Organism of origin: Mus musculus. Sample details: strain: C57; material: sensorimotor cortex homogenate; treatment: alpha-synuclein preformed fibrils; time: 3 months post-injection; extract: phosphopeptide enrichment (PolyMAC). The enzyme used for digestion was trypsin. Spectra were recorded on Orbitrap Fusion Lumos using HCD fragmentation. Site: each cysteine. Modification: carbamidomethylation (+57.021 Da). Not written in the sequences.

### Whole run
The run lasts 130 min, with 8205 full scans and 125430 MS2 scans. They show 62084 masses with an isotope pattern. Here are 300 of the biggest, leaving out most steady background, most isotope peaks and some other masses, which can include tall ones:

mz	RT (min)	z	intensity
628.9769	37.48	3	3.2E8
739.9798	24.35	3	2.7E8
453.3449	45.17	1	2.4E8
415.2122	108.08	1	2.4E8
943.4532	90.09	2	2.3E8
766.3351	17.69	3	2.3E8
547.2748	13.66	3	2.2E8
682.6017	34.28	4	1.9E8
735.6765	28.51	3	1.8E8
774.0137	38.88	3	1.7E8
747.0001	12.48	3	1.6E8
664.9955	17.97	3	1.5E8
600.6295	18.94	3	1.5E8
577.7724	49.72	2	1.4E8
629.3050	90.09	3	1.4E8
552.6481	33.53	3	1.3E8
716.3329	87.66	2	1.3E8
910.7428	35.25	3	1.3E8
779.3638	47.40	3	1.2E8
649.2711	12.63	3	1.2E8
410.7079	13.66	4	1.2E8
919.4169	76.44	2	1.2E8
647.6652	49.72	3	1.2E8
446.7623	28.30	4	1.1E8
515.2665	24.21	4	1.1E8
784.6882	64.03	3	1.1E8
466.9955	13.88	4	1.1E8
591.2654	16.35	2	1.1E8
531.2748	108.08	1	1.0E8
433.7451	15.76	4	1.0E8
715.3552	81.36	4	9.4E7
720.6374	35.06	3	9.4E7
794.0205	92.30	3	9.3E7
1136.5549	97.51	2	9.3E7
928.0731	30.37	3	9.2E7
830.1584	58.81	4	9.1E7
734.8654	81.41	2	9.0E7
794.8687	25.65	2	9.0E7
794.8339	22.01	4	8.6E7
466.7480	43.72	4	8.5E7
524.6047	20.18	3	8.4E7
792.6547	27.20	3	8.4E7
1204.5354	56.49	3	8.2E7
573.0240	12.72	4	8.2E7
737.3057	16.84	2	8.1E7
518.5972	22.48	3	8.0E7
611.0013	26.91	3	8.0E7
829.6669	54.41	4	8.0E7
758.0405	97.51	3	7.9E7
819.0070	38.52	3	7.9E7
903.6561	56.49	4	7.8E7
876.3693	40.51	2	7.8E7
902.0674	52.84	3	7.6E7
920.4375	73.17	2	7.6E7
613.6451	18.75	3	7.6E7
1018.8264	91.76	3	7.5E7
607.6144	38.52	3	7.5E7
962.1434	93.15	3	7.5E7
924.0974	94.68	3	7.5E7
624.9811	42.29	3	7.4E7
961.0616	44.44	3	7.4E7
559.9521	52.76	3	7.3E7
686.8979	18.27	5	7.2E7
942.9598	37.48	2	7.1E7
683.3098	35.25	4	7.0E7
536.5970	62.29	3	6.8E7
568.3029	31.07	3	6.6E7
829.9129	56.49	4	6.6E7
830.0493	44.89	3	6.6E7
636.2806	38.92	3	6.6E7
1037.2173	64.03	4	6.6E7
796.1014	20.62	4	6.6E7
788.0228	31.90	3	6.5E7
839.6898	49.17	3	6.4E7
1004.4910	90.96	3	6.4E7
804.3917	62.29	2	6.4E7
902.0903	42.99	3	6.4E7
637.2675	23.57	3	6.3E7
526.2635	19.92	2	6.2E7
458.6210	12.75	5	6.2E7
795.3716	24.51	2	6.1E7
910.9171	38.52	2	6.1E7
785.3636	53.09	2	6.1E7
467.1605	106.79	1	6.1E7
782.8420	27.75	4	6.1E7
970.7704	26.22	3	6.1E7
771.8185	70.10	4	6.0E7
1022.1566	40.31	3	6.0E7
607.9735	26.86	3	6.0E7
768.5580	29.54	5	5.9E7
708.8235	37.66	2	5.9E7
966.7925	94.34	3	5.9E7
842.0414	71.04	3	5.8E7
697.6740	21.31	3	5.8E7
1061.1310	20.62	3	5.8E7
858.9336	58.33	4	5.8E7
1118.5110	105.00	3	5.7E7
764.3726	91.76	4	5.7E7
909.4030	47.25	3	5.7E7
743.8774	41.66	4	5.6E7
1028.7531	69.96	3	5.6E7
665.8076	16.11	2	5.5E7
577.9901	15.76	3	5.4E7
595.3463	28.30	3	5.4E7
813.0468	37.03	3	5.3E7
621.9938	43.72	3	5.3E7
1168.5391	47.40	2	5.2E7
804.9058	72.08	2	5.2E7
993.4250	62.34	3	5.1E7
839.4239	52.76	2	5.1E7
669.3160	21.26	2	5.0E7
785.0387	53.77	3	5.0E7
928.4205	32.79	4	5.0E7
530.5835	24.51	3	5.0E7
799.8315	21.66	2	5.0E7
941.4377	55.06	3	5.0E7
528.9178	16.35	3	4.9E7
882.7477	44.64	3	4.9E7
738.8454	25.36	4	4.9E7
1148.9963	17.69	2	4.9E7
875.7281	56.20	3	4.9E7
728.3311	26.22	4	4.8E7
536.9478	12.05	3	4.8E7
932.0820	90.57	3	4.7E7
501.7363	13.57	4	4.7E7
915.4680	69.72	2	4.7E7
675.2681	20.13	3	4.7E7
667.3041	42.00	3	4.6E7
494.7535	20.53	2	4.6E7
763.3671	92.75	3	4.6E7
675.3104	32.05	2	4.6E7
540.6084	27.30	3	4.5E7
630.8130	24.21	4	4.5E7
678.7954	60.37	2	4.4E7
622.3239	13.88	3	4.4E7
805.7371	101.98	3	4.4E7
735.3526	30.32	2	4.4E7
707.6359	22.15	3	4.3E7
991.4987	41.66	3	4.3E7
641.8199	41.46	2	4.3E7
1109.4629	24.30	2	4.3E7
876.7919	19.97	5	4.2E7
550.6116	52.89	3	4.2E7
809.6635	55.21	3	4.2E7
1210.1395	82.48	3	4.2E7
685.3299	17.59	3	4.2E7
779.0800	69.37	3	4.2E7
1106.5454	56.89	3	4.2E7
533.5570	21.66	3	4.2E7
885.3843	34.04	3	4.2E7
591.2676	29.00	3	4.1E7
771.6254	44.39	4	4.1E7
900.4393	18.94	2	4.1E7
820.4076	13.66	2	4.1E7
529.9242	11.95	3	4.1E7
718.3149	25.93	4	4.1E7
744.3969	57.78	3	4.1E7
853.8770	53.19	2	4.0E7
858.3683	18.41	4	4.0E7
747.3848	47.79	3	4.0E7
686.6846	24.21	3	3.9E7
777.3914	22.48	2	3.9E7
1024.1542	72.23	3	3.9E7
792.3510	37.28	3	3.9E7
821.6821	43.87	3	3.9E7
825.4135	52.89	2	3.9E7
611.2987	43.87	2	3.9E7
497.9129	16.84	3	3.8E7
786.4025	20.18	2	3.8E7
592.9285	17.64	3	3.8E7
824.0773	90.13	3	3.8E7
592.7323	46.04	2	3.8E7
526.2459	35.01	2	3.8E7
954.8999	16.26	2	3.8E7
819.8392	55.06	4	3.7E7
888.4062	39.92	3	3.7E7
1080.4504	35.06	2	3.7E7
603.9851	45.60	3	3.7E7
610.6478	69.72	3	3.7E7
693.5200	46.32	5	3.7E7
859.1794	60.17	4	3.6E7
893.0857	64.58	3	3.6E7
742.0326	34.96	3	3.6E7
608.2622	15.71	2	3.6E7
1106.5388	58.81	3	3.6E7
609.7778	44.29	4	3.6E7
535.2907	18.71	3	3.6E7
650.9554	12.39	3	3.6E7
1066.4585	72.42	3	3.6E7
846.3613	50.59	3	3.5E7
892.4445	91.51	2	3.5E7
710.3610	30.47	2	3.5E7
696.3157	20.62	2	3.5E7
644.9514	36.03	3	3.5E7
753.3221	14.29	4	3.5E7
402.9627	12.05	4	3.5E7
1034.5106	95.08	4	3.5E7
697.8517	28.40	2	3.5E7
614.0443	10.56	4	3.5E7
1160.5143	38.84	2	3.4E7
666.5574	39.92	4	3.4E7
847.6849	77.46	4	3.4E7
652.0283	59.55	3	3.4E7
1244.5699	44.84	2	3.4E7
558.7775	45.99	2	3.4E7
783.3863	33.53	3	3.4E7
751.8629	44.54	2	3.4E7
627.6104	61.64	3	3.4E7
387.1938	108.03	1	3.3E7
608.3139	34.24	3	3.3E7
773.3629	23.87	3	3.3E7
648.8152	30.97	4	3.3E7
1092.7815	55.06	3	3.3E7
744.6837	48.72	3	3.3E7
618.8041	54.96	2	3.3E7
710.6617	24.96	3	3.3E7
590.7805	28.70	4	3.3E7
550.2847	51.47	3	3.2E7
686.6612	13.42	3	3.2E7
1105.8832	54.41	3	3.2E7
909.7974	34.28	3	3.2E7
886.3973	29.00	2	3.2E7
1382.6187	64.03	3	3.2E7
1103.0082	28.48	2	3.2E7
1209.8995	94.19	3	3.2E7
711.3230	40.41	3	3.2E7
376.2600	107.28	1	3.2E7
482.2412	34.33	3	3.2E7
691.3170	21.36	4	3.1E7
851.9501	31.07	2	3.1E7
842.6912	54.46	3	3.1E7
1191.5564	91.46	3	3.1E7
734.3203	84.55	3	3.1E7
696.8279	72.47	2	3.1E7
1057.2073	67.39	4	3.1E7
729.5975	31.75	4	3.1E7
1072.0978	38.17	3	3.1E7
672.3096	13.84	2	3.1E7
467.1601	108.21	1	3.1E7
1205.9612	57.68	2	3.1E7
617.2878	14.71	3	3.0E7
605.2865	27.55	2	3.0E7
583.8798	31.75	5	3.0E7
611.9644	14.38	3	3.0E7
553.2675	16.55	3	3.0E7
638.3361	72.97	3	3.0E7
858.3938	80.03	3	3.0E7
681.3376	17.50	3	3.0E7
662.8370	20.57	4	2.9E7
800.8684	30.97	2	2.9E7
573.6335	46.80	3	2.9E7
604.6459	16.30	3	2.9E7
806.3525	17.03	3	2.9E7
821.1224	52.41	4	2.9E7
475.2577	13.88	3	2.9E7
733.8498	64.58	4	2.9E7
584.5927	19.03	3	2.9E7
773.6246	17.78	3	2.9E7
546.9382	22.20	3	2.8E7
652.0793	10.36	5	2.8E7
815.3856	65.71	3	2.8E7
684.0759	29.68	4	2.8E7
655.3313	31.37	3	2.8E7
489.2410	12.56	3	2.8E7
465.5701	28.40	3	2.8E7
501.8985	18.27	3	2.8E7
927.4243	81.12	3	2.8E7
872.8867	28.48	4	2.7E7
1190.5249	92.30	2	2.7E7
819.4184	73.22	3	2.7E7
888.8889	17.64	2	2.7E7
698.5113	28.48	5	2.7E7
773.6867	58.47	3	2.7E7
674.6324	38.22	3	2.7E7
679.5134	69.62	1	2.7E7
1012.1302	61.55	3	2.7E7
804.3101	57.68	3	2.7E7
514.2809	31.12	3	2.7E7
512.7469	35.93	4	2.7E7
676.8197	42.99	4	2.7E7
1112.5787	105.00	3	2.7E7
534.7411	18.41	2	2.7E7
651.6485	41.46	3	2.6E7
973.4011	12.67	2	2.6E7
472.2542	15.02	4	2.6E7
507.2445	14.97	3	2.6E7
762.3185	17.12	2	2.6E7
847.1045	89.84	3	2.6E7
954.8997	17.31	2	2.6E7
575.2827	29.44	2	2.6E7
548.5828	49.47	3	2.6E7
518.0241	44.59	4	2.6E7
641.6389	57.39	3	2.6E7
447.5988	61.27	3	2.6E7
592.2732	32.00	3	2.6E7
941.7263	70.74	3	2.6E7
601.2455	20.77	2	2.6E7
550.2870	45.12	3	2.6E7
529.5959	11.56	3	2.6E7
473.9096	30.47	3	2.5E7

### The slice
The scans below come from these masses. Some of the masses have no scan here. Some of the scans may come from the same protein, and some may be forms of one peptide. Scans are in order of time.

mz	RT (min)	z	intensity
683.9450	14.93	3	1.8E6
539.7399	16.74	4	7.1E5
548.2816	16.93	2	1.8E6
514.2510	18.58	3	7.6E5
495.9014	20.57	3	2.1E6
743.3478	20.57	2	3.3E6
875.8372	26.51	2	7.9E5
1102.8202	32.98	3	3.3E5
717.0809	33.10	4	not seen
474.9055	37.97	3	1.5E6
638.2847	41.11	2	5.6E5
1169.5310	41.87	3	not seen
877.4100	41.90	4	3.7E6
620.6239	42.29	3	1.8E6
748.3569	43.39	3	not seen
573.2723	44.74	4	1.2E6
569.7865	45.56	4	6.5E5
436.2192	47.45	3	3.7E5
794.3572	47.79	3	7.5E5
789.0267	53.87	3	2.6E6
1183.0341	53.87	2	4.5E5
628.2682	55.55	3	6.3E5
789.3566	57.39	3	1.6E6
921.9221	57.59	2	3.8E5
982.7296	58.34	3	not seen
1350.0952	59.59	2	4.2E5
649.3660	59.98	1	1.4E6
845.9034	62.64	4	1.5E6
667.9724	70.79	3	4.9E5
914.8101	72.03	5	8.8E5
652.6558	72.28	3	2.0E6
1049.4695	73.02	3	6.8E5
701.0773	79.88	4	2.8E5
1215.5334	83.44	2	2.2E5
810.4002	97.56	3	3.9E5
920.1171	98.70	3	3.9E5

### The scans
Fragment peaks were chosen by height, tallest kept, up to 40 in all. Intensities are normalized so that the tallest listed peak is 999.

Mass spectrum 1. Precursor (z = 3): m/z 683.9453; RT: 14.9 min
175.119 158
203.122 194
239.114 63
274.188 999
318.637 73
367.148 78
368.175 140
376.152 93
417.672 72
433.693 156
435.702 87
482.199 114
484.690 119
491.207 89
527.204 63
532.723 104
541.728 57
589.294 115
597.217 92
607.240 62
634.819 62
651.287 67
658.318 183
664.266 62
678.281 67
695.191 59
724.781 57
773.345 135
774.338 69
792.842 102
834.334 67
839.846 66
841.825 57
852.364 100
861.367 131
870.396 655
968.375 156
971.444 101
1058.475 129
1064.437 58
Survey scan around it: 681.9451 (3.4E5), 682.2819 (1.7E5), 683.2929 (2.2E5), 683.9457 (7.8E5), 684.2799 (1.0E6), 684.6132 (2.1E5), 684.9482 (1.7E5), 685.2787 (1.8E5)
First choice: VMHTQCHSTPDS[+79.9663]AEDVR - very high, 99%
Protein: Alpha-2-HS-glycoprotein (Ahsg, P29699)
Fragment matches:
mz,ion
175.119,y1
203.122,a2
239.114,internal HT
274.188,y2
368.175,b3
435.702,y8-H3PO4++
482.199,b8-H2O++
484.690,y8++
491.207,b8++
527.204,internal HTQC
532.723,b9-H2O++
541.728,b9++
589.294,y5
607.240,y15+++
651.287,parent-H3PO4+++
658.318,y6-H3PO4
695.191,internal PDS[+79.9663]AED
773.345,y7-H3PO4
792.842,y14-H3PO4++
841.825,y14++
861.367,y15-H3PO4++
870.396,y8-H3PO4
968.375,y8
971.444,y9-H3PO4
1058.475,y10-H3PO4
1064.437,b9-H2O

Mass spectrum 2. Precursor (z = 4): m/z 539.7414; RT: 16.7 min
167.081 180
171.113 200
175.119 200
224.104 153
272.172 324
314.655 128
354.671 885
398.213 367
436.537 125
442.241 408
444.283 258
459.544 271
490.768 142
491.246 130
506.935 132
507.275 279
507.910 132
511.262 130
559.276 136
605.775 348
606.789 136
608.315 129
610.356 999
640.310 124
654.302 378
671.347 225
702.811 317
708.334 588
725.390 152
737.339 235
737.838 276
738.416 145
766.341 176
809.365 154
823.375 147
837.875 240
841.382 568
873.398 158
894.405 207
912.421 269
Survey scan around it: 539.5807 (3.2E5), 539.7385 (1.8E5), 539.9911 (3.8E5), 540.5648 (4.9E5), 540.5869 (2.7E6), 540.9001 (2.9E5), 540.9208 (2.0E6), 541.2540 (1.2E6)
First choice: VAAAAGSGPS[+79.9663]PPCSPGHDRER - high, 85%; alternatively VAAAAGS[+79.9663]GPSPPCSPGHDRER - very low, 5%
Protein: Phosphatidylinositol 4-kinase type 2-alpha (Pi4k2a, Q2TBE6)
Fragment matches (top candidate):
mz,ion
171.113,b2
175.119,y1
436.537,y11+++
605.775,y10++
654.302,y11++
737.339,y13-H3PO4++
737.838,y13-H3PO4++ 13C
809.365,y15-H3PO4++
837.875,y16-H3PO4++
873.398,y17-H3PO4++

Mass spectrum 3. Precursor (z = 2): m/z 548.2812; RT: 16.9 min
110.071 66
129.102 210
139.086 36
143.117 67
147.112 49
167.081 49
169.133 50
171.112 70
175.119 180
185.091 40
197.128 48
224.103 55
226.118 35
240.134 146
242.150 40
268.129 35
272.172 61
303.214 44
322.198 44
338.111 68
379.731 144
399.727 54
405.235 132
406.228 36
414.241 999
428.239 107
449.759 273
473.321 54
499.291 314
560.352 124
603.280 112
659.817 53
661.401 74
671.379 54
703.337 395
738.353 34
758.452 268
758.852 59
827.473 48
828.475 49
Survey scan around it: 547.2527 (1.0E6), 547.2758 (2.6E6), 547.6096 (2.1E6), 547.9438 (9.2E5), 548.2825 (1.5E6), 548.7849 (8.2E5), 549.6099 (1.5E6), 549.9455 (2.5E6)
First choice: VAS[+79.9663]PTSGLKR - very high, 99%
Protein: Insulin receptor substrate 2 (Irs2, P81122)
Fragment matches:
mz,ion
143.117,a2
171.112,b2
175.119,y1
240.134,b3-H3PO4
303.214,y2
322.198,y6-H2O++
338.111,b3
379.731,y7++
414.241,y8-H3PO4++
449.759,y9-H3PO4++
473.321,y4
499.291,parent-H3PO4++
560.352,y5
661.401,y6
758.452,y7
827.473,y8-H3PO4
828.475,y8-H3PO4 13C

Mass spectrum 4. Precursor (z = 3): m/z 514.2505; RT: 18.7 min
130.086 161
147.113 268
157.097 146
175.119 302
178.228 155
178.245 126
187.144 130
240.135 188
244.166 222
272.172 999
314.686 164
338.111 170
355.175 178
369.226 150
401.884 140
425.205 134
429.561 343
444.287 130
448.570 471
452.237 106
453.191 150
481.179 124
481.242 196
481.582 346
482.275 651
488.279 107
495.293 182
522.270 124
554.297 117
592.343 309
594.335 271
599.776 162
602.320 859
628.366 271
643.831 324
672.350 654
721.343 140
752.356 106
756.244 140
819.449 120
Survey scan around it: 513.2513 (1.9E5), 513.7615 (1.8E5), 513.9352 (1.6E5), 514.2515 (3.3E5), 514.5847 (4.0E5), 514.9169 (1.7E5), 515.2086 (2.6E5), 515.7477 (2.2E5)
First choice: VGT[+79.9663]PTRPCPPPPGK - very high, 98%
Protein: Epidermal growth factor receptor substrate 15 (Eps15, P42567)
Fragment matches:
mz,ion
130.086,y1-NH3
147.113,y1
157.097,b2
240.135,b3-H3PO4
338.111,b3
401.884,y11+++
495.293,y5
592.343,y6
594.335,b6-H3PO4
602.320,y11++
643.831,y12-H3PO4++
672.350,y13-H3PO4++
721.343,y13++

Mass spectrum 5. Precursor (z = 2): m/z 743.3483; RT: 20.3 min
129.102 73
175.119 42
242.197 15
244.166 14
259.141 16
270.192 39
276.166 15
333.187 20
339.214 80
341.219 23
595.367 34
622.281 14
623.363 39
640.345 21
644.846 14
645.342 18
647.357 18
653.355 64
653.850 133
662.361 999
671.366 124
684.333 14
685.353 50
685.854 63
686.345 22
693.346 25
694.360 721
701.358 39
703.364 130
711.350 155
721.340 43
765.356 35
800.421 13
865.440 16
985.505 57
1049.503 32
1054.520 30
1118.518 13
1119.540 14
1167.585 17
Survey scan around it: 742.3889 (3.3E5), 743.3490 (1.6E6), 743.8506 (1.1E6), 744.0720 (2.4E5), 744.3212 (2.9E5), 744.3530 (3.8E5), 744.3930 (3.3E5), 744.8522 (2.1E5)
First choice: RLS[+79.9663]GGAVPSASM[+15.9949]TR - high, 90%
Protein: Protein NDRG4 (Ndrg4, Q8BTG7)
Fragment matches:
mz,ion
175.119,y1
242.197,a2
259.141,y2-NH3
270.192,b2
276.166,y2
339.214,b3-H3PO4
623.363,b7-H3PO4
693.346,a7
694.360,parent-H3PO4++
701.358,y7-CH4SO
711.350,parent-CH4SO++
721.340,b7
765.356,y7
800.421,y8-CH4SO
985.505,y11-CH4SO
1049.503,y11
1118.518,y12-H3PO4

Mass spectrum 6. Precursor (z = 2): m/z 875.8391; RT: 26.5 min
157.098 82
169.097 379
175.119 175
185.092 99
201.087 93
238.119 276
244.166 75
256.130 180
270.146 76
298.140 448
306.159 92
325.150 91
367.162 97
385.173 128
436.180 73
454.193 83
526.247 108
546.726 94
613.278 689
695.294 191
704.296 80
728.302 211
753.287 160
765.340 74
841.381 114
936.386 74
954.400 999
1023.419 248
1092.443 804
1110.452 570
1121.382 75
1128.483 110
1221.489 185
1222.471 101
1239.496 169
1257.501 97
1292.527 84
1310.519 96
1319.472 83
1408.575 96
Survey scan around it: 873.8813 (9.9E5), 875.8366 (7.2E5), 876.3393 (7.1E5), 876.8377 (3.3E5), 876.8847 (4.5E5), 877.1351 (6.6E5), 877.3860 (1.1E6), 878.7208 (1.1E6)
First choice: ASSPAESS[+79.9663]PEDSGYMR - very high, 99%
Protein: Insulin receptor substrate 2 (Irs2, P81122)
Fragment matches:
mz,ion
157.098,internal SP-CO
169.097,internal PA
175.119,y1
185.092,internal SP
201.087,internal AE
238.119,internal SPA-H2O
256.130,internal SPA
298.140,internal PAE
306.159,y2
325.150,b4-H2O
385.173,internal SPAE
526.247,y4
613.278,y5
704.296,y13-H3PO4++
728.302,y6
753.287,y13++
936.386,y8-H2O
954.400,y8
1023.419,y9-H3PO4
1110.452,y10-H3PO4
1121.382,y9
1239.496,y11-H3PO4
1310.519,y12-H3PO4
1319.472,y11-H2O

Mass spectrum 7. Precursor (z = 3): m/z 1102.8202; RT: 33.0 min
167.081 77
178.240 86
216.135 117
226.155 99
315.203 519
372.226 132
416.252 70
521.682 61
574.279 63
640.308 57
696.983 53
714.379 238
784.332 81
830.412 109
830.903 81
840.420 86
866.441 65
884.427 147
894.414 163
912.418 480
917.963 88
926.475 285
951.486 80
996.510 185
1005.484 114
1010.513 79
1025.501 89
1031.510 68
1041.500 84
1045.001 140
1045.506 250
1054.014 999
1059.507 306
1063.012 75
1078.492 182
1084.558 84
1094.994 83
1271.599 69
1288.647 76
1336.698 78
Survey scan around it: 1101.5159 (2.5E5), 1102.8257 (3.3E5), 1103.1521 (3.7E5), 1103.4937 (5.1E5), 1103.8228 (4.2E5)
First choice: KPGNNEGSGAPS[+79.9663]PLSKS[+79.9663]SPATTVTS[+79.9663]PNSTPAK - very low, 30%; alternatively KPGNNEGSGAPS[+79.9663]PLS[+79.9663]KSSPATTVTS[+79.9663]PNSTPAK - very low, 25%; alternatively KPGNNEGSGAPS[+79.9663]PLSKS[+79.9663]SPATTVT[+79.9663]SPNSTPAK - very low, 5%; alternatively KPGNNEGSGAPS[+79.9663]PLS[+79.9663]KSSPATTVT[+79.9663]SPNSTPAK - very low, 5%
Protein: Clathrin coat assembly protein AP180 (Snap91, Q61548), if the peptide is right
Fragment matches (top candidate):
mz,ion
226.155,b2
315.203,y3
416.252,y4
640.308,b6
714.379,y7
884.427,a10
894.414,b10-H2O
912.418,b10
1078.492,b12-H3PO4
1084.558,y11-H3PO4

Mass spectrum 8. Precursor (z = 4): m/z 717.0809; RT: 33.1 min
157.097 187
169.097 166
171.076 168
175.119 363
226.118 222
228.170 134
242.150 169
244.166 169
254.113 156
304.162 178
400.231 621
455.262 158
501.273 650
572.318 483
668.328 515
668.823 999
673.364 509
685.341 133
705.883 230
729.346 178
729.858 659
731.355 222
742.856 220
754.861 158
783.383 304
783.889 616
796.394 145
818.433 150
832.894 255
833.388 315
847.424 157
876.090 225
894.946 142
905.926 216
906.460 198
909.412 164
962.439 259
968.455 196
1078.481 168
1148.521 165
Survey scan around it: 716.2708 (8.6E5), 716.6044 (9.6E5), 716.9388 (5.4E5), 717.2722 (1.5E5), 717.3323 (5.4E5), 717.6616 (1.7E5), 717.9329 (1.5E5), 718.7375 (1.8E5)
First choice: VKSGT[+79.9663]PPRPGSVTNMQADECTATPQR - low, 55%; alternatively VKS[+79.9663]GTPPRPGSVTNMQADECTATPQR - very low, 25%; alternatively VKSGTPPRPGS[+79.9663]VTNMQADECTATPQR - very low, 10%
Protein: Serine/arginine repetitive matrix protein 2 (Srrm2, Q8BTI8)
Fragment matches (top candidate):
mz,ion
175.119,y1
228.170,b2
400.231,y3
455.262,b5-H3PO4
501.273,y4
572.318,y5
673.364,y6
729.346,b7-H2O
729.858,b14++
833.388,y7
962.439,y8
1148.521,y10

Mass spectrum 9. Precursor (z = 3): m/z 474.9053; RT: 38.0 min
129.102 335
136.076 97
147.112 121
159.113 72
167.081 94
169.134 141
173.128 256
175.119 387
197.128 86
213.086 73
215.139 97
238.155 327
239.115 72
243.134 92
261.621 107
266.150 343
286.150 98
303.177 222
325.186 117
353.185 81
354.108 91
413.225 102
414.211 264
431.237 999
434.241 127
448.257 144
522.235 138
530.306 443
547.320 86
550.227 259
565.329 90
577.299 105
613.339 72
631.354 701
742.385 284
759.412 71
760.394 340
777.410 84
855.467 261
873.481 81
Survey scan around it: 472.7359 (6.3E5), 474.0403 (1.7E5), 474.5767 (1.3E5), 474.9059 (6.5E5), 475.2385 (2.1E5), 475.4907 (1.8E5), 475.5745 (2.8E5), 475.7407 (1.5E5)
First choice: VSS[+79.9663]PVLETVQQR - moderate, 80%; alternatively VS[+79.9663]SPVLETVQQR - very low, 20%
Protein: Serine/arginine repetitive matrix protein 2 (Srrm2, Q8BTI8)
Fragment matches (top candidate):
mz,ion
159.113,a2
169.134,internal PV-CO
175.119,y1
197.128,internal PV
215.139,internal LE-CO
243.134,internal LE
286.150,y2-NH3
303.177,y2
353.185,b4-H3PO4
354.108,b3
413.225,y3-H2O
414.211,y3-NH3
431.237,y3
522.235,a5
530.306,y4
550.227,b5
565.329,b6-H3PO4
613.339,y5-H2O
631.354,y5
742.385,y6-H2O
760.394,y6
855.467,y7-H2O
873.481,y7

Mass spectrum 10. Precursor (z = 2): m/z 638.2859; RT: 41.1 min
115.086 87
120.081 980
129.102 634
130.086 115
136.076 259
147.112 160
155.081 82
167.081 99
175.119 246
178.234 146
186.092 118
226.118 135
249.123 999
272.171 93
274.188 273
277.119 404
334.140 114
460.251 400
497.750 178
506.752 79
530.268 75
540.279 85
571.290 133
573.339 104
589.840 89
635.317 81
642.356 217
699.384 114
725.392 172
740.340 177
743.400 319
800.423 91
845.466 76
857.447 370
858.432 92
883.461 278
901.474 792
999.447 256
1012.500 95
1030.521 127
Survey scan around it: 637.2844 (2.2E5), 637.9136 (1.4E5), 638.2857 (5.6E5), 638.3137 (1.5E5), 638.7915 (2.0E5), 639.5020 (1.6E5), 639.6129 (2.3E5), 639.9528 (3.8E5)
First choice: FEGTTS[+79.9663]LGEVR - very high, 98%
Protein: Vacuolar protein sorting-associated protein 26B (Vps26b, Q8C0E2)
Fragment matches:
mz,ion
120.081,immonium F
175.119,y1
249.123,a2
274.188,y2
277.119,b2
334.140,b3
460.251,y4
573.339,y5
642.356,y6-H3PO4
740.340,y6
743.400,y7-H3PO4
901.474,y9-H3PO4
999.447,y9
1030.521,y10-H3PO4

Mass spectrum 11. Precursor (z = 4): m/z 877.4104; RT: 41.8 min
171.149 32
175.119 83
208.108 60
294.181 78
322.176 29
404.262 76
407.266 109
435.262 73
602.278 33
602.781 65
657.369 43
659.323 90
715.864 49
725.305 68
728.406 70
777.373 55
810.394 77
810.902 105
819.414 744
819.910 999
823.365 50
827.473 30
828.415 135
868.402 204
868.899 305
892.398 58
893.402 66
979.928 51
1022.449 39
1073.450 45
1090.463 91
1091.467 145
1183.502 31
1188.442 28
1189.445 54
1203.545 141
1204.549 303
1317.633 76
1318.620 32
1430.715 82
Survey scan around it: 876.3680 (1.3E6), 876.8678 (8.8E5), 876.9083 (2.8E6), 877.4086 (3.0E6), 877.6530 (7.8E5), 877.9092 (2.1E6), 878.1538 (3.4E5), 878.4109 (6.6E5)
First choice: SRPPEQDGSGGDHEPVPSEPGS[+79.9663]PTTTVAATAAAPR - moderate, 75%
Protein: Family with sequence similarity 8, member A1 (Fam8a1, Q3URQ4), if the peptide is right
Fragment matches:
mz,ion
175.119,y1
657.369,y7
725.305,b14++
728.406,y8
823.365,b16++
827.473,y9
979.928,b19++
1091.467,b22-H3PO4++
1183.502,b12

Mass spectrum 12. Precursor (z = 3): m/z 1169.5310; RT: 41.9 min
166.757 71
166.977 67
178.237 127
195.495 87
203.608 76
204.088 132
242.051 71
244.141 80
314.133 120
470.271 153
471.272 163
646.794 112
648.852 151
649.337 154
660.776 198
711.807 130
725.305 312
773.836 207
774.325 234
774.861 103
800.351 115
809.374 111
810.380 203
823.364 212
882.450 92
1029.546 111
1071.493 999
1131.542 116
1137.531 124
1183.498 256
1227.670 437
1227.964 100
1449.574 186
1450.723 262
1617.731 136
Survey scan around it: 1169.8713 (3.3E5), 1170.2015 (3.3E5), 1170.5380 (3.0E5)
First choice: SRPPEQDGSGGDHEPVPSEPGS[+79.9663]PTTTVAATAAAPR - high, 85%
Protein: Family with sequence similarity 8, member A1 (Fam8a1, Q3URQ4)
Fragment matches:
mz,ion
244.141,b2
314.133,internal PSE
648.852,y14-H3PO4++
660.776,b13++
725.305,b14++
773.836,b15++
774.861,y16++
810.380,b7
823.364,b16++
882.450,y19-H3PO4++
1183.498,b12
1227.670,y13
1449.574,b14
1617.731,b34-H3PO4++

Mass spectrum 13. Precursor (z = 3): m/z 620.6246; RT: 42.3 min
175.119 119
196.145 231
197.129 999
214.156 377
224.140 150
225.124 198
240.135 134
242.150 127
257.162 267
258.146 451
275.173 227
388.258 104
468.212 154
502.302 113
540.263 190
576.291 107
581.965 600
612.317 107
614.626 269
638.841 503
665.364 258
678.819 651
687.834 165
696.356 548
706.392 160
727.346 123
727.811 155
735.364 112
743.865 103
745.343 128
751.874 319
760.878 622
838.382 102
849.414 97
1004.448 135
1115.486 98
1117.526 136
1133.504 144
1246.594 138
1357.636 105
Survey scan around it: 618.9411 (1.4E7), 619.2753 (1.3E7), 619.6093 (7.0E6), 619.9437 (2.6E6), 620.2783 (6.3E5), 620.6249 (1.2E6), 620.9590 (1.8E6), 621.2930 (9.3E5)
First choice: QLEDGRTLS[+79.9663]DYNIQK - high, 90%; alternatively QLEDGRT[+79.9663]LSDYNIQK - very low, 10%
Protein: Ubiquitin-ribosomal protein eS31 fusion protein (Rps27a, P62983) (or a close relative)
Fragment matches (top candidate):
mz,ion
214.156,a2
224.140,b2-H2O
225.124,b2-NH3
242.150,b2
257.162,y2-H2O
258.146,y2-NH3
275.173,y2
388.258,y3
468.212,b4-H2O
502.302,y4
614.626,parent-H2O+++
638.841,y11-H3PO4++
665.364,y5
678.819,y11-H2O++
687.834,y11++
696.356,y12-H3PO4++
727.811,b12-H2O++
745.343,y12++
760.878,y13-H3PO4++
849.414,y7-H3PO4
1357.636,y11-NH3

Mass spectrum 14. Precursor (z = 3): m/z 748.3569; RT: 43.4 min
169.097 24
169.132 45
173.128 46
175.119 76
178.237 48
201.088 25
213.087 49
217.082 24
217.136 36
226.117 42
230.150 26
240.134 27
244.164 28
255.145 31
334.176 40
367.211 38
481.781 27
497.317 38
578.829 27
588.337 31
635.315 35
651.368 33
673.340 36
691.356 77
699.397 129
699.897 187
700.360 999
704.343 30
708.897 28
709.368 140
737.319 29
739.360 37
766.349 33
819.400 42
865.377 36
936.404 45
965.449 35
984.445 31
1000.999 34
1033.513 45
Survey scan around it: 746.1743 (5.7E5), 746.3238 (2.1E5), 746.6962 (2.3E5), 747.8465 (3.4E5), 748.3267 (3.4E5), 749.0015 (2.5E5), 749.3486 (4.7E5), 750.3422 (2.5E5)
First choice: none found

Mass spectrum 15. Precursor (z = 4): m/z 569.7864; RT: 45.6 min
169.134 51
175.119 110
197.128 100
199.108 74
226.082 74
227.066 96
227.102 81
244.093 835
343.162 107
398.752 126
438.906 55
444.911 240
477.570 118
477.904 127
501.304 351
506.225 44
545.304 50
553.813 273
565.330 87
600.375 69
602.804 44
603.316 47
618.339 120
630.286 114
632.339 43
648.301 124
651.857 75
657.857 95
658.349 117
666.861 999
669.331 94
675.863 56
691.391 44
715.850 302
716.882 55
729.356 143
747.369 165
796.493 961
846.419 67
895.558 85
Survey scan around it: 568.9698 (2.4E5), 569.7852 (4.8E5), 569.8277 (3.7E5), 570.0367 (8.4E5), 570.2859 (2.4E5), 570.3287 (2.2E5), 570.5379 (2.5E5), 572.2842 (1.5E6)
First choice: QIDSFGVVPESGSLKS[+79.9663]PHRR - low, 50%; alternatively QIDSFGVVPESGS[+79.9663]LKSPHRR - very low, 20%; alternatively QIDSFGVVPES[+79.9663]GSLKSPHRR - very low, 20%
Protein: Rab11 family-interacting protein 2 (Rab11fip2, G3XA57)
Fragment matches (top candidate):
mz,ion
175.119,y1
477.570,y12+++
477.904,y12+++ 13C
553.813,y10-H3PO4++
565.330,y4
602.804,y10++
618.339,y11-H3PO4++
630.286,b6-H2O
648.301,b6
666.861,y12-H3PO4++
715.850,y12++
729.356,b7-H2O
747.369,b7

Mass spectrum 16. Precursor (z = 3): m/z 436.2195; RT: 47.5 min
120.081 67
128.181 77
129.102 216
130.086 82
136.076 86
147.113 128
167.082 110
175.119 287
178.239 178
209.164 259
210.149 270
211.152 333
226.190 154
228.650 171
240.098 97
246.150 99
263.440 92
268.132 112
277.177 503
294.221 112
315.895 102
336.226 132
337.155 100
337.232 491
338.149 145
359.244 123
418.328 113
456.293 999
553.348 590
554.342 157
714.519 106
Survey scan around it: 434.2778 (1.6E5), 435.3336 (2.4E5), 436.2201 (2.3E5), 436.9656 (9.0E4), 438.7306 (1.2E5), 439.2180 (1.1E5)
First choice: TSS[+79.9663]PTSLPPLAR - low, 50%; alternatively TS[+79.9663]SPTSLPPLAR - very low, 15%; alternatively TSSPTS[+79.9663]LPPLAR - very low, 10%; alternatively TSSPT[+79.9663]SLPPLAR - very low, 10%
Protein: Eukaryotic translation initiation factor 4 gamma 3 (Eif4g3, Q80XI3), if the peptide is right
Fragment matches (top candidate):
mz,ion
175.119,y1
228.650,y4++
277.177,y5++
359.244,y3
456.293,y4
553.348,y5

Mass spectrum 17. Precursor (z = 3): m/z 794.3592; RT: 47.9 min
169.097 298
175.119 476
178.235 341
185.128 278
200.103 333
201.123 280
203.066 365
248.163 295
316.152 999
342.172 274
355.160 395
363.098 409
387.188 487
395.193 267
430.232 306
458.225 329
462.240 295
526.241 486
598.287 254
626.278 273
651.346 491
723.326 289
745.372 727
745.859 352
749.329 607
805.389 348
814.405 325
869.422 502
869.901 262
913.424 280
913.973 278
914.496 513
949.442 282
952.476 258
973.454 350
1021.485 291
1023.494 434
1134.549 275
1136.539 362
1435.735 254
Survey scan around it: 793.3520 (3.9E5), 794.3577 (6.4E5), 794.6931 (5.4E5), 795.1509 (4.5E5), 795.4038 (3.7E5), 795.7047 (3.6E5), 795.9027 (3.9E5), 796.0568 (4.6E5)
First choice: SDIAAAQQSGMSLSNS[+79.9663]KVMM[+15.9949]TK - low, 55%; alternatively SDIAAAQQSGMSLS[+79.9663]NSKVMM[+15.9949]TK - very low, 25%
Protein: Septin 8 (Septin8, B1AQZ0), if the peptide is right
Fragment matches (top candidate):
mz,ion
203.066,b2
248.163,y2
316.152,b3
387.188,b4
395.193,y3
430.232,a5
458.225,b5
462.240,y4-CH4SO
526.241,y4
913.424,y17-H3PO4++
1023.494,y9-H3PO4

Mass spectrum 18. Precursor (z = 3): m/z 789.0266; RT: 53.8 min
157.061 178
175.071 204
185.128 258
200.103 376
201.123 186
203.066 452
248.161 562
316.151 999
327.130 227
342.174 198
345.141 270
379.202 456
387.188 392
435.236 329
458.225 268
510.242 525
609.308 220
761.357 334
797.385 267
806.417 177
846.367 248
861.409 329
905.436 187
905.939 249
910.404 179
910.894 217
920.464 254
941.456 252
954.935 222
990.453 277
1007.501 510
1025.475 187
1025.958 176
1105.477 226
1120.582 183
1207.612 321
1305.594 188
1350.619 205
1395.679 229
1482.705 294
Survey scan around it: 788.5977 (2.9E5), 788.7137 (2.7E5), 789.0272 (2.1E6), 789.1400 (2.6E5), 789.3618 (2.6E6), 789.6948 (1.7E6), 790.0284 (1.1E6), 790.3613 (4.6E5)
First choice: SDIAAAQQSGMSLSNS[+79.9663]KVMMTK - high, 95%
Protein: Septin 8 (Septin8, B1AQZ0)
Fragment matches:
mz,ion
175.071,a2
185.128,internal IA
200.103,internal AQ
201.123,internal SL
203.066,b2
248.161,y2
316.151,b3
379.202,y3
387.188,b4
458.225,b5
510.242,y4
609.308,y5
846.367,y15-NH3++
905.436,y17-H3PO4++
905.939,y17-H3PO4++ 13C
920.464,y8-H3PO4
1007.501,y9-H3PO4
1105.477,y9
1120.582,y10-H3PO4
1207.612,y11-H3PO4
1305.594,y11
1395.679,y13-H3PO4
1482.705,y14-H3PO4

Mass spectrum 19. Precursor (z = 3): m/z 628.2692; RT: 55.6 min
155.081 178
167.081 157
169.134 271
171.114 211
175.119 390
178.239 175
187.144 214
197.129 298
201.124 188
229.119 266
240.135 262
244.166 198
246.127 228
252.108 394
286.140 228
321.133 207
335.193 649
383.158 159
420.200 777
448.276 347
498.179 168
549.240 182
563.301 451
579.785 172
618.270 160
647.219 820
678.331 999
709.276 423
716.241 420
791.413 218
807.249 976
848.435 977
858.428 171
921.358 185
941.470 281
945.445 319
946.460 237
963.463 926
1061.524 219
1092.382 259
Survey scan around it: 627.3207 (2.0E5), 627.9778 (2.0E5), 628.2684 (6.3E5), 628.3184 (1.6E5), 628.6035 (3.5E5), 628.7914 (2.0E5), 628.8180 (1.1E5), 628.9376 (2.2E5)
First choice: HNS[+79.9663]VECLDGLDDISTK - very high, 99%
Protein: G protein-activated inward rectifier potassium channel 1 (Kcnj3, P63250)
Fragment matches:
mz,ion
171.114,internal GL
201.124,internal IS
229.119,internal VE
252.108,b2
286.140,internal LDG
321.133,b3-H3PO4
335.193,y3
420.200,b4-H3PO4
448.276,y4
549.240,b5-H3PO4
563.301,y5
647.219,b5
678.331,y6
709.276,b6-H3PO4
791.413,y7
807.249,b6
848.435,y8
945.445,y9-H2O
963.463,y9
1092.382,b9

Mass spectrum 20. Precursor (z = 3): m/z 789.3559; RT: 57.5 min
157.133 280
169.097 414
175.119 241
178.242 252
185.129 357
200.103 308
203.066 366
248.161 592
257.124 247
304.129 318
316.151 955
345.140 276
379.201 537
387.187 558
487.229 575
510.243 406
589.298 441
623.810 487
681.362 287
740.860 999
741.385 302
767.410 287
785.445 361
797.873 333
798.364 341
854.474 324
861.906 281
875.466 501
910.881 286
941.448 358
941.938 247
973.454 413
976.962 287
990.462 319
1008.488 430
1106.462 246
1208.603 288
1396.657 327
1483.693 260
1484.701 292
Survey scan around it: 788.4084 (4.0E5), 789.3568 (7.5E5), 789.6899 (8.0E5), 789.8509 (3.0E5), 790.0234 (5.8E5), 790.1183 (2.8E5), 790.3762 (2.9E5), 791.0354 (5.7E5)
Compared with scan 18, this peptide measures about 0.99 Da heavier. Recurring here: that scan's b2, b3, b4, y2, y3 and y4.
First choice: SDIAAAQQSGMS[+79.9663]LSN[+0.9840]SKVMMTK - high, 90%
Protein: Septin 8 (Septin8, B1AQZ0)
Fragment matches:
mz,ion
203.066,b2
248.161,y2
316.151,b3
379.201,y3
387.187,b4
510.243,y4
910.881,y16-NH3++
941.448,y18-H3PO4++
976.962,y19-H3PO4++
1008.488,y9-H2O
1208.603,y11-H3PO4
1396.657,y13-H3PO4
1483.693,y14-H3PO4
1484.701,y14-H3PO4 13C

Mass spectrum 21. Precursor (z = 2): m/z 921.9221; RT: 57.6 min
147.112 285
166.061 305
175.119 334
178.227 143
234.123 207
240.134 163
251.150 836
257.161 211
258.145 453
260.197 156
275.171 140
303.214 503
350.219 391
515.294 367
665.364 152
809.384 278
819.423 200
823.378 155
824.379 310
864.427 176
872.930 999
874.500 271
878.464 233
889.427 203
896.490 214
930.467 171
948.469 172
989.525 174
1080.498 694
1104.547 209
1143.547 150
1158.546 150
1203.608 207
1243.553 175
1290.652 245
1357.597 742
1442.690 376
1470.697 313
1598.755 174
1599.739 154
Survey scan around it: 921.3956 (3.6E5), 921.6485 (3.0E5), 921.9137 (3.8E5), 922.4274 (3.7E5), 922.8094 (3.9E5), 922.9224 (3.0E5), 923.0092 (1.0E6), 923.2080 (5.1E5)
First choice: [-17.0265]-QLEDGRTLS[+79.9663]DYNIQK - moderate, 65%; alternatively [-17.0265]-QLEDGRT[+79.9663]LSDYNIQK - very low, 25%
Protein: Ubiquitin-ribosomal protein eS31 fusion protein (Rps27a, P62983) (or a close relative)
Fragment matches (top candidate):
mz,ion
147.112,y1
257.161,y2-H2O
258.145,y2-NH3
275.171,y2
665.364,y5
872.930,parent-H3PO4++
1080.498,b10-H3PO4
1243.553,b11-H3PO4
1357.597,b12-H3PO4
1470.697,b13-H3PO4
1598.755,b14-H3PO4

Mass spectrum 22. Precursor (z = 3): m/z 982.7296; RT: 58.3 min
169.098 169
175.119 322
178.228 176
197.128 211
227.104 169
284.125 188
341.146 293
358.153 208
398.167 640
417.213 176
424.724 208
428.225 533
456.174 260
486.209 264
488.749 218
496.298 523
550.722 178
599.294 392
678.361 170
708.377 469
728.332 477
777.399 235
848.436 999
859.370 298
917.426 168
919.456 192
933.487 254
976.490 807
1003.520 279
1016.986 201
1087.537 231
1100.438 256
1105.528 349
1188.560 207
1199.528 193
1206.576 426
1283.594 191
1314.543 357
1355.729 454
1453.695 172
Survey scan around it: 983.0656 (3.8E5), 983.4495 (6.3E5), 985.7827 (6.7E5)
First choice: HGYQLEMGS[+79.9663]DVDTETEGAAS[+79.9663]PDHALR - very high, 98%
Protein: Teneurin-1 (Tenm1, Q9WTS4)
Fragment matches:
mz,ion
175.119,y1
358.153,b3
424.724,y8-H3PO4++
486.209,b4
488.749,y10-H3PO4++
496.298,y4
550.722,b10-H3PO4++
599.294,b5
708.377,y6
728.332,b6
777.399,y7-H3PO4
848.436,y8-H3PO4
859.370,b7
976.490,y10-H3PO4
1100.438,b10-H3PO4
1105.528,y11-H3PO4
1206.576,y12-H3PO4
1314.543,b12-H3PO4

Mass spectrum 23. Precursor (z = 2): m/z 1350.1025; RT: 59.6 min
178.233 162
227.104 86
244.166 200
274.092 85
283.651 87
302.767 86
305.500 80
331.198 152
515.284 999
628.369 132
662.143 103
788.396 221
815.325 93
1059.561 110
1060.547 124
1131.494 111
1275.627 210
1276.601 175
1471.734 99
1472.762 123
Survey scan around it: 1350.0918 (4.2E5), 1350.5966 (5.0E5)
First choice: DSVDSGSTTPNS[+79.9663]PVSESALCIPSSPK - low, 40%; alternatively DSVDSGSTT[+79.9663]PNSPVSESALCIPSSPK - very low, 20%; alternatively DSVDS[+79.9663]GSTTPNSPVSESALCIPSSPK - very low, 5%; alternatively DSVDSGS[+79.9663]TTPNSPVSESALCIPSSPK - very low, 5%
Protein: Metabotropic glutamate receptor 5 (Grm5, Q3UVX5), if the peptide is right
Fragment matches (top candidate):
mz,ion
244.166,y2
331.198,y3
515.284,y5
628.369,y6
788.396,y7
1059.561,y10
1275.627,y12
1471.734,y14

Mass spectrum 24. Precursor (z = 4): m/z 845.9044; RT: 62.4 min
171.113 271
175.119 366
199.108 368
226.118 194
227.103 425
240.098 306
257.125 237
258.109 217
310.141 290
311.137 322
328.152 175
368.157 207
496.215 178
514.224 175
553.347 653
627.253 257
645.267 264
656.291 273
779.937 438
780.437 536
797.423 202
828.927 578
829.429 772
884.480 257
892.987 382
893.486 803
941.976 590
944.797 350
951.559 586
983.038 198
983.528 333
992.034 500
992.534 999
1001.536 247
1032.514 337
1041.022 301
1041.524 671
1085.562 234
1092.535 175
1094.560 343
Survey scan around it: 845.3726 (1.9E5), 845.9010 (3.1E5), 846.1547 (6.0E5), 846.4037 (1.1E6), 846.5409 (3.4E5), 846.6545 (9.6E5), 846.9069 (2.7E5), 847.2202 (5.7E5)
First choice: EQAGQMPETAAGEPTPEPPRTSS[+79.9663]PTSLPPLAR - low, 55%; alternatively EQAGQMPETAAGEPTPEPPRTS[+79.9663]SPTSLPPLAR - very low, 20%; alternatively EQAGQMPETAAGEPTPEPPRT[+79.9663]SSPTSLPPLAR - very low, 15%
Protein: Eukaryotic translation initiation factor 4 gamma 3 (Eif4g3, Q80XI3)
Fragment matches (top candidate):
mz,ion
171.113,internal PT-CO
175.119,y1
199.108,internal PT
227.103,internal PE
240.098,b2-H2O
257.125,internal QAG
258.109,b2
310.141,internal PET-H2O
311.137,b3-H2O
328.152,internal PET
368.157,b4-H2O
496.215,b5-H2O
514.224,b5
553.347,y5
627.253,b6-H2O
645.267,b6
779.937,y15-H3PO4++
780.437,y15-H3PO4++ 13C
828.927,y15++
829.429,y15++ 13C
892.987,y17-H3PO4++
893.486,y17-H3PO4++ 13C
941.976,y17++
951.559,y9
992.034,y19-H3PO4++
992.534,y19-H3PO4++ 13C
1032.514,y19-NH3++
1041.022,y19++
1041.524,y19++ 13C

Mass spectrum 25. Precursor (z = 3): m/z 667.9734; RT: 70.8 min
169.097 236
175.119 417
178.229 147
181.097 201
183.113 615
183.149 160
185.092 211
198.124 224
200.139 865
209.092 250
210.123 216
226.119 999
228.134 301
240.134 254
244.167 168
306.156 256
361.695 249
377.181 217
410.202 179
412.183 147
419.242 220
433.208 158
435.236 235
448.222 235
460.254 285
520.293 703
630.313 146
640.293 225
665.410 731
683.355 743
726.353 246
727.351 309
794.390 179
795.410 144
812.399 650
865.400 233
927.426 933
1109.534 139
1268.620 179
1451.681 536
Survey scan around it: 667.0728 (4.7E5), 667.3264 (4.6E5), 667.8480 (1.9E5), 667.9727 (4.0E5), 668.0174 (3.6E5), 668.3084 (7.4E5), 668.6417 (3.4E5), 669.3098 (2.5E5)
First choice: QVPQPSSAS[+79.9663]LDEYTLMR - moderate, 80%; alternatively QVPQPSS[+79.9663]ASLDEYTLMR - very low, 10%; alternatively QVPQPS[+79.9663]SASLDEYTLMR - very low, 5%
Protein: Insulin receptor substrate 2 (Irs2, P81122)
Fragment matches (top candidate):
mz,ion
175.119,y1
185.092,internal PS
198.124,internal PQ-CO
200.139,a2
210.123,y3++
226.119,internal PQ
228.134,b2
306.156,y2
410.202,internal PQPS
419.242,y3
435.236,b4-H2O
520.293,y4
683.355,y5
726.353,y13-H3PO4++
794.390,y6-H2O
795.410,b8
812.399,y6
927.426,y7
1109.534,y9-H3PO4
1451.681,y13-H3PO4

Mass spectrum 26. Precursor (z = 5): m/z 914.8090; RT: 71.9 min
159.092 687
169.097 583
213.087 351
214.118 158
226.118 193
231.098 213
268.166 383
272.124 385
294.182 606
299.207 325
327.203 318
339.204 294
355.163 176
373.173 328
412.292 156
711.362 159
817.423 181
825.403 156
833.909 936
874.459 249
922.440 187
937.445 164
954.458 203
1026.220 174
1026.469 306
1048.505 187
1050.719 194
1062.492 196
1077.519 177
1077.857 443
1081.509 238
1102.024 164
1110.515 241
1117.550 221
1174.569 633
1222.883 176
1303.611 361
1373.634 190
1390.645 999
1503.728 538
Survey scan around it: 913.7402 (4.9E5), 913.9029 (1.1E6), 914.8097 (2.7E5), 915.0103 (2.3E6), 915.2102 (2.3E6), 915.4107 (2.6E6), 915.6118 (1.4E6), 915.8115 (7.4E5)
First choice: AAETPAVASCWS[+79.9663]GPQVS[+79.9663]PEHKELSHSPPRENSFESSLEFK - very low, 15%; alternatively AAETPAVAS[+79.9663]CWSGPQVS[+79.9663]PEHKELSHSPPRENSFESSLEFK - very low, 10%; alternatively AAETPAVASCWSGPQVS[+79.9663]PEHKELSHS[+79.9663]PPRENSFESSLEFK - very low, 10%; alternatively AAETPAVASCWS[+79.9663]GPQVSPEHKELSHS[+79.9663]PPRENSFESSLEFK - very low, 5%
Protein: Serine/arginine repetitive matrix protein 2 (Srrm2, Q8BTI8), if the peptide is right
Fragment matches (top candidate):
mz,ion
159.092,immonium W
169.097,internal PA
213.087,internal ET-H2O
226.118,internal PQ
231.098,internal ET
268.166,internal PAV
272.124,b3
294.182,y2
339.204,internal PAVA
355.163,b4-H2O
373.173,b4
711.362,b8
825.403,y14-NH3++
833.909,y14++
937.445,y16-NH3++
1102.024,y19-NH3++
1174.569,y20++
Probably mixed in: GVGIISEGNETVEDIAAR [z=2] - b3 214.118, b4 327.203, y8 874.459, y10 1117.550, y12 1303.611, y13 1390.645, y14 1503.728

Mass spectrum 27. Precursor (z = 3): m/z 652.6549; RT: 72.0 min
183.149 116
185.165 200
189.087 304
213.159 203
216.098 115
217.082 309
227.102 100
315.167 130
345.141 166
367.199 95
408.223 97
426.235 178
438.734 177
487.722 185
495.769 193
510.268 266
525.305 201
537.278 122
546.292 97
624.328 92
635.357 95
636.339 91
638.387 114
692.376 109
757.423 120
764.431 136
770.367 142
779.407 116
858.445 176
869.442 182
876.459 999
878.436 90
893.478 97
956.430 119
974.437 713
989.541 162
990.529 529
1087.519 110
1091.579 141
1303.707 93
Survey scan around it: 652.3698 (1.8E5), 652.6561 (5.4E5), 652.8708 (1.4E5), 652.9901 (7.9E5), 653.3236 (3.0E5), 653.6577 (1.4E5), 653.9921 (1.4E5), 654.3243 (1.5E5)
First choice: SEQPLSQVLPSLS[+79.9663]PEHK - very high, 98%
Protein: Serine/arginine repetitive matrix protein 2 (Srrm2, Q8BTI8)
Fragment matches:
mz,ion
185.165,internal VL-CO
189.087,a2
213.159,internal VL
216.098,internal SQ
217.082,b2
227.102,internal PE
315.167,internal SQV
345.141,b3
426.235,internal QPLS
438.734,y8-H3PO4++
487.722,y8++
510.268,y4
525.305,internal PLSQV
638.387,internal PLSQVL
692.376,y6-H3PO4
757.423,y14-H3PO4++
770.367,b7
779.407,y7-H3PO4
869.442,b8
876.459,y8-H3PO4
956.430,y8-H2O
974.437,y8
989.541,y9-H3PO4
1087.519,y9
1303.707,y12-H3PO4

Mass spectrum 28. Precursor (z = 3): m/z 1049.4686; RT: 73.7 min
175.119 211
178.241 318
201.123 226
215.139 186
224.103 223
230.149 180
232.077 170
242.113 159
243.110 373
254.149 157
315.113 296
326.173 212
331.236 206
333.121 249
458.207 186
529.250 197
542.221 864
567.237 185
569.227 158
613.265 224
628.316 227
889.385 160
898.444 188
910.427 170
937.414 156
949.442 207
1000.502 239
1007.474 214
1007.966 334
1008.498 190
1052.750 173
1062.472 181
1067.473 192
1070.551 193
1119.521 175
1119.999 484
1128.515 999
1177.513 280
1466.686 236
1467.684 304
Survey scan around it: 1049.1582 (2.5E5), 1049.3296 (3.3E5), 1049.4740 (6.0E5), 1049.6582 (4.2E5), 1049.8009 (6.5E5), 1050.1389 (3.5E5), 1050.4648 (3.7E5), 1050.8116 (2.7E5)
First choice: ACTLTVFPPEENPGS[+79.9663]PSRESPLSAPSDHS - moderate, 75%; alternatively ACTLTVFPPEENPGSPSRES[+79.9663]PLSAPSDHS - very low, 10%
Protein: Kelch-like protein 9 (Klhl9, Q6ZPT1)
Fragment matches (top candidate):
mz,ion
201.123,internal TV
215.139,internal TL
232.077,b2
243.110,y2
315.113,b3-H2O
333.121,b3
529.250,b5-H2O
542.221,y5
613.265,y6
628.316,b6-H2O
910.427,y9
1128.515,y22-H3PO4++
1177.513,y22++
1466.686,y14
1467.684,y14 13C

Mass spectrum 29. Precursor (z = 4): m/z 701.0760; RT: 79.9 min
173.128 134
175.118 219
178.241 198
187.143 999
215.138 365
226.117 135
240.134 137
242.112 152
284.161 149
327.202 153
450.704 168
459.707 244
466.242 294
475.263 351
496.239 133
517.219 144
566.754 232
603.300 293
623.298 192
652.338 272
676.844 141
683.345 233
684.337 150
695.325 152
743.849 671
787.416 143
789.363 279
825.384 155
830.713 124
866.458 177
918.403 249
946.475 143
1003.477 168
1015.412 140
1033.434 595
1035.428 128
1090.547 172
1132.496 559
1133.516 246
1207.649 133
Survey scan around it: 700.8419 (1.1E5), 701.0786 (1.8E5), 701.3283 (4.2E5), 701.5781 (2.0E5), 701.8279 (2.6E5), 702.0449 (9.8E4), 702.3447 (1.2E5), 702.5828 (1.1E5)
First choice: TLS[+79.9663]FDTSKLNQPGSIVDEGEHSFGR - low, 45%; alternatively TLSFDTS[+79.9663]KLNQPGSIVDEGEHSFGR - very low, 35%; alternatively TLSFDT[+79.9663]SKLNQPGSIVDEGEHSFGR - very low, 20%
Protein: Rab11 family-interacting protein 2 (Rab11fip2, G3XA57)
Fragment matches (top candidate):
mz,ion
175.118,y1
187.143,a2
215.138,b2
226.117,internal QP
242.112,internal PGS
284.161,b3-H3PO4
450.704,y8-H2O++
459.707,y8++
466.242,y4
496.239,y14+++
517.219,y9++
566.754,y10++
603.300,y5
623.298,y11++
695.325,y13++
743.849,y14++
789.363,y7
918.403,y8
1015.412,y9-H2O
1033.434,y9
1132.496,y10

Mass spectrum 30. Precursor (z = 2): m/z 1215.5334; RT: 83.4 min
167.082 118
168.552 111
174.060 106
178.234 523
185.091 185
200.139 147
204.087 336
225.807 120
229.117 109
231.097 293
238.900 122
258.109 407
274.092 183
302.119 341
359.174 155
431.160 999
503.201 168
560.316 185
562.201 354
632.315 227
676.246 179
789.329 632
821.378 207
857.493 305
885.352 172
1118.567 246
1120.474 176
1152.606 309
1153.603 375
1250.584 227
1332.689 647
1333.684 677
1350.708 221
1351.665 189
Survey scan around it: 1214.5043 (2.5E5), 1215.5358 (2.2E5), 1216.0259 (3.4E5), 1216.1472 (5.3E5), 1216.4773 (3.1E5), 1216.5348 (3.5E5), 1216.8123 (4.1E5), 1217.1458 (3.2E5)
First choice: [+42.0106]-MQEMNLLPT[+79.9663]PES[+79.9663]PVTRQEK - very high, 98%
Protein: 26S proteasome regulatory subunit 6A (Psmc3, O88685)
Fragment matches:
mz,ion
174.060,b1
258.109,internal QE
302.119,b2
359.174,internal MNL
431.160,b3
560.316,y4
562.201,b4
676.246,b5
789.329,b6
821.378,y13++
857.493,y7
1120.474,y18-NH3++
1152.606,y10-H3PO4
1153.603,y10-H3PO4 13C
1250.584,y10

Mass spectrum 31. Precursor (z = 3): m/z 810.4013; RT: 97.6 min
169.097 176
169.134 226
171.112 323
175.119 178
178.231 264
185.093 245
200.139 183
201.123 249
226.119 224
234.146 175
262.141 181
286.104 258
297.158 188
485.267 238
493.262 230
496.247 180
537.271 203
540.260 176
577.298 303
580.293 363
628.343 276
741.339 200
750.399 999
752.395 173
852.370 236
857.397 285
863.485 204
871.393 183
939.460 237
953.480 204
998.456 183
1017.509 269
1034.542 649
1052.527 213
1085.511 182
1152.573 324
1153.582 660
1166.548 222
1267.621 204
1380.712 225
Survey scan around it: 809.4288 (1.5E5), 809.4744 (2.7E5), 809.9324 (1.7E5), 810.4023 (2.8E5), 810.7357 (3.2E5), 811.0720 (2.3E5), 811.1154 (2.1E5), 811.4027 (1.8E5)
First choice: GLGS[+79.9663]DLDSSLASLVGNLGISGTTSK - very low, 25%; alternatively GLGSDLDSSLAS[+79.9663]LVGNLGISGTTSK - very low, 25%; alternatively GLGSDLDSS[+79.9663]LASLVGNLGISGTTSK - very low, 20%; alternatively GLGSDLDS[+79.9663]SLASLVGNLGISGTTSK - very low, 20%
Protein: Clathrin coat assembly protein AP180 (Snap91, Q61548)
Fragment matches (top candidate):
mz,ion
171.112,b2
200.139,a3
234.146,y2
297.158,b4-H3PO4
493.262,y5
580.293,y6
750.399,y8
863.485,y9
1017.509,y11-NH3
1034.542,y11
1085.511,b12-H3PO4

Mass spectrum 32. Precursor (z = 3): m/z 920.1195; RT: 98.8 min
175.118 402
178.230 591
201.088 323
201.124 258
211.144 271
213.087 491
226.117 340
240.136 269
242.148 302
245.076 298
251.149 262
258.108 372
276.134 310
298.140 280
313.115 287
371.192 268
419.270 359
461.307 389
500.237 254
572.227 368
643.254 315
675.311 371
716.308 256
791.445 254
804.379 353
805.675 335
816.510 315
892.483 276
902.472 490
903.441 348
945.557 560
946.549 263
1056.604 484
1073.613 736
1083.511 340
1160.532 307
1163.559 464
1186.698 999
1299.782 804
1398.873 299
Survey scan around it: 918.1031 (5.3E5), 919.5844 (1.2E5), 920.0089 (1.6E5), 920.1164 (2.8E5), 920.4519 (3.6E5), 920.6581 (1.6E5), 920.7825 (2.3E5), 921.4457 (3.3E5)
First choice: AMS[+79.9663]QDGASQFQEVILQELELSVKK - moderate, 65%; alternatively AMSQDGAS[+79.9663]QFQEVILQELELSVKK - very low, 25%
Protein: UTP--glucose-1-phosphate uridylyltransferase (Ugp2, Q91ZJ5)
Fragment matches (top candidate):
mz,ion
371.192,internal LQE
461.307,y4
643.254,b7-H3PO4
816.510,y7
945.557,y8
1073.613,y9
1186.698,y10
1299.782,y11

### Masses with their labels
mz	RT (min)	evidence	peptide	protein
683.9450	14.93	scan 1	VMHTQCHSTPDS[+79.9663]AEDVR	Ahsg
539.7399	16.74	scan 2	VAAAAGSGPS[+79.9663]PPCSPGHDRER (site uncertain)	Pi4k2a
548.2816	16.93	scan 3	VAS[+79.9663]PTSGLKR	Irs2
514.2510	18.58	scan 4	VGT[+79.9663]PTRPCPPPPGK	Eps15
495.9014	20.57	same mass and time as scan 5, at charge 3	RLS[+79.9663]GGAVPSASM[+15.9949]TR	Ndrg4
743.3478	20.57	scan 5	RLS[+79.9663]GGAVPSASM[+15.9949]TR	Ndrg4
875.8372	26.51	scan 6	ASSPAESS[+79.9663]PEDSGYMR	Irs2
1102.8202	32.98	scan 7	KPGNNEGSGAPS[+79.9663]PLSKS[+79.9663]SPATTVTS[+79.9663]PNSTPAK (only a guess)	Snap91, if the peptide is right
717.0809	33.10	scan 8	VKSGT[+79.9663]PPRPGSVTNMQADECTATPQR (site uncertain)	Srrm2
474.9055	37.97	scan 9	VSS[+79.9663]PVLETVQQR (site uncertain)	Srrm2
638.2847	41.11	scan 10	FEGTTS[+79.9663]LGEVR	Vps26b
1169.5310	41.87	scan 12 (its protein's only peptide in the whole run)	SRPPEQDGSGGDHEPVPSEPGS[+79.9663]PTTTVAATAAAPR	Fam8a1 (rests on one peptide)
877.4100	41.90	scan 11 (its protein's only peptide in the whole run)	SRPPEQDGSGGDHEPVPSEPGS[+79.9663]PTTTVAATAAAPR (uncertain)	Fam8a1, if the peptide is right (rests on one peptide)
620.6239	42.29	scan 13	QLEDGRTLS[+79.9663]DYNIQK (site uncertain)	Rps27a (or a close relative)
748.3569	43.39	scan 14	not assigned	-
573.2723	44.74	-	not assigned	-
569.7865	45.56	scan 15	QIDSFGVVPESGSLKS[+79.9663]PHRR (site uncertain)	Rab11fip2
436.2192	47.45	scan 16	TSS[+79.9663]PTSLPPLAR (only a guess)	Eif4g3, if the peptide is right
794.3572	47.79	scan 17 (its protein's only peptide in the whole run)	SDIAAAQQSGMSLSNS[+79.9663]KVMM[+15.9949]TK (uncertain)	Septin8, if the peptide is right (rests on one peptide)
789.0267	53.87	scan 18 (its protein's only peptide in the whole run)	SDIAAAQQSGMSLSNS[+79.9663]KVMMTK	Septin8 (rests on one peptide)
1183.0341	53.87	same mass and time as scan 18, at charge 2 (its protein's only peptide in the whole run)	SDIAAAQQSGMSLSNS[+79.9663]KVMMTK	Septin8 (rests on one peptide)
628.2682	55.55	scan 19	HNS[+79.9663]VECLDGLDDISTK	Kcnj3
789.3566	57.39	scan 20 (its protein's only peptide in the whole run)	SDIAAAQQSGMS[+79.9663]LSN[+0.9840]SKVMMTK	Septin8 (rests on one peptide)
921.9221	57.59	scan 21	[-17.0265]-QLEDGRTLS[+79.9663]DYNIQK (site uncertain)	Rps27a (or a close relative)
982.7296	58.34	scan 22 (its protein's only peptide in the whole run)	HGYQLEMGS[+79.9663]DVDTETEGAAS[+79.9663]PDHALR	Tenm1 (rests on one peptide)
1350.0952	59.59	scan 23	DSVDSGSTTPNS[+79.9663]PVSESALCIPSSPK (only a guess)	Grm5, if the peptide is right
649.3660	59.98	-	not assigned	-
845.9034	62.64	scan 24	EQAGQMPETAAGEPTPEPPRTSS[+79.9663]PTSLPPLAR (site uncertain)	Eif4g3
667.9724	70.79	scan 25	QVPQPSSAS[+79.9663]LDEYTLMR (site uncertain)	Irs2
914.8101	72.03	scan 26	AAETPAVASCWS[+79.9663]GPQVS[+79.9663]PEHKELSHSPPRENSFESSLEFK (only a guess)	Srrm2, if the peptide is right
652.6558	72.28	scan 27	SEQPLSQVLPSLS[+79.9663]PEHK	Srrm2
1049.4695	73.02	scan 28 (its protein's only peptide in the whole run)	ACTLTVFPPEENPGS[+79.9663]PSRESPLSAPSDHS (site uncertain)	Klhl9 (rests on one peptide)
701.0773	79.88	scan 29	TLS[+79.9663]FDTSKLNQPGSIVDEGEHSFGR (site uncertain)	Rab11fip2
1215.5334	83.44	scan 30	[+42.0106]-MQEMNLLPT[+79.9663]PES[+79.9663]PVTRQEK	Psmc3
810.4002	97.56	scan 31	GLGS[+79.9663]DLDSSLASLVGNLGISGTTSK (site uncertain)	Snap91
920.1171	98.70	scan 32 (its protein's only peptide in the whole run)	AMS[+79.9663]QDGASQFQEVILQELELSVKK (site uncertain)	Ugp2 (rests on one peptide)

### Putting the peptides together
- Scans 3, 6 and 25: 3 peptides of Insulin receptor substrate 2 (Irs2, P81122). These scans cover residues 582-598, 721-736 and 1087-1096 of its 1321 residues.
- Scans 8, 9 and 27: 3 peptides of Serine/arginine repetitive matrix protein 2 (Srrm2, Q8BTI8). These scans cover residues 819-844, 1204-1220 and 1358-1369 of its 2703 residues. Scan 26 may belong here too.
- Scans 15 and 29: 2 peptides of Rab11 family-interacting protein 2 (Rab11fip2, G3XA57). These scans cover residues 255-299 of its 512 residues.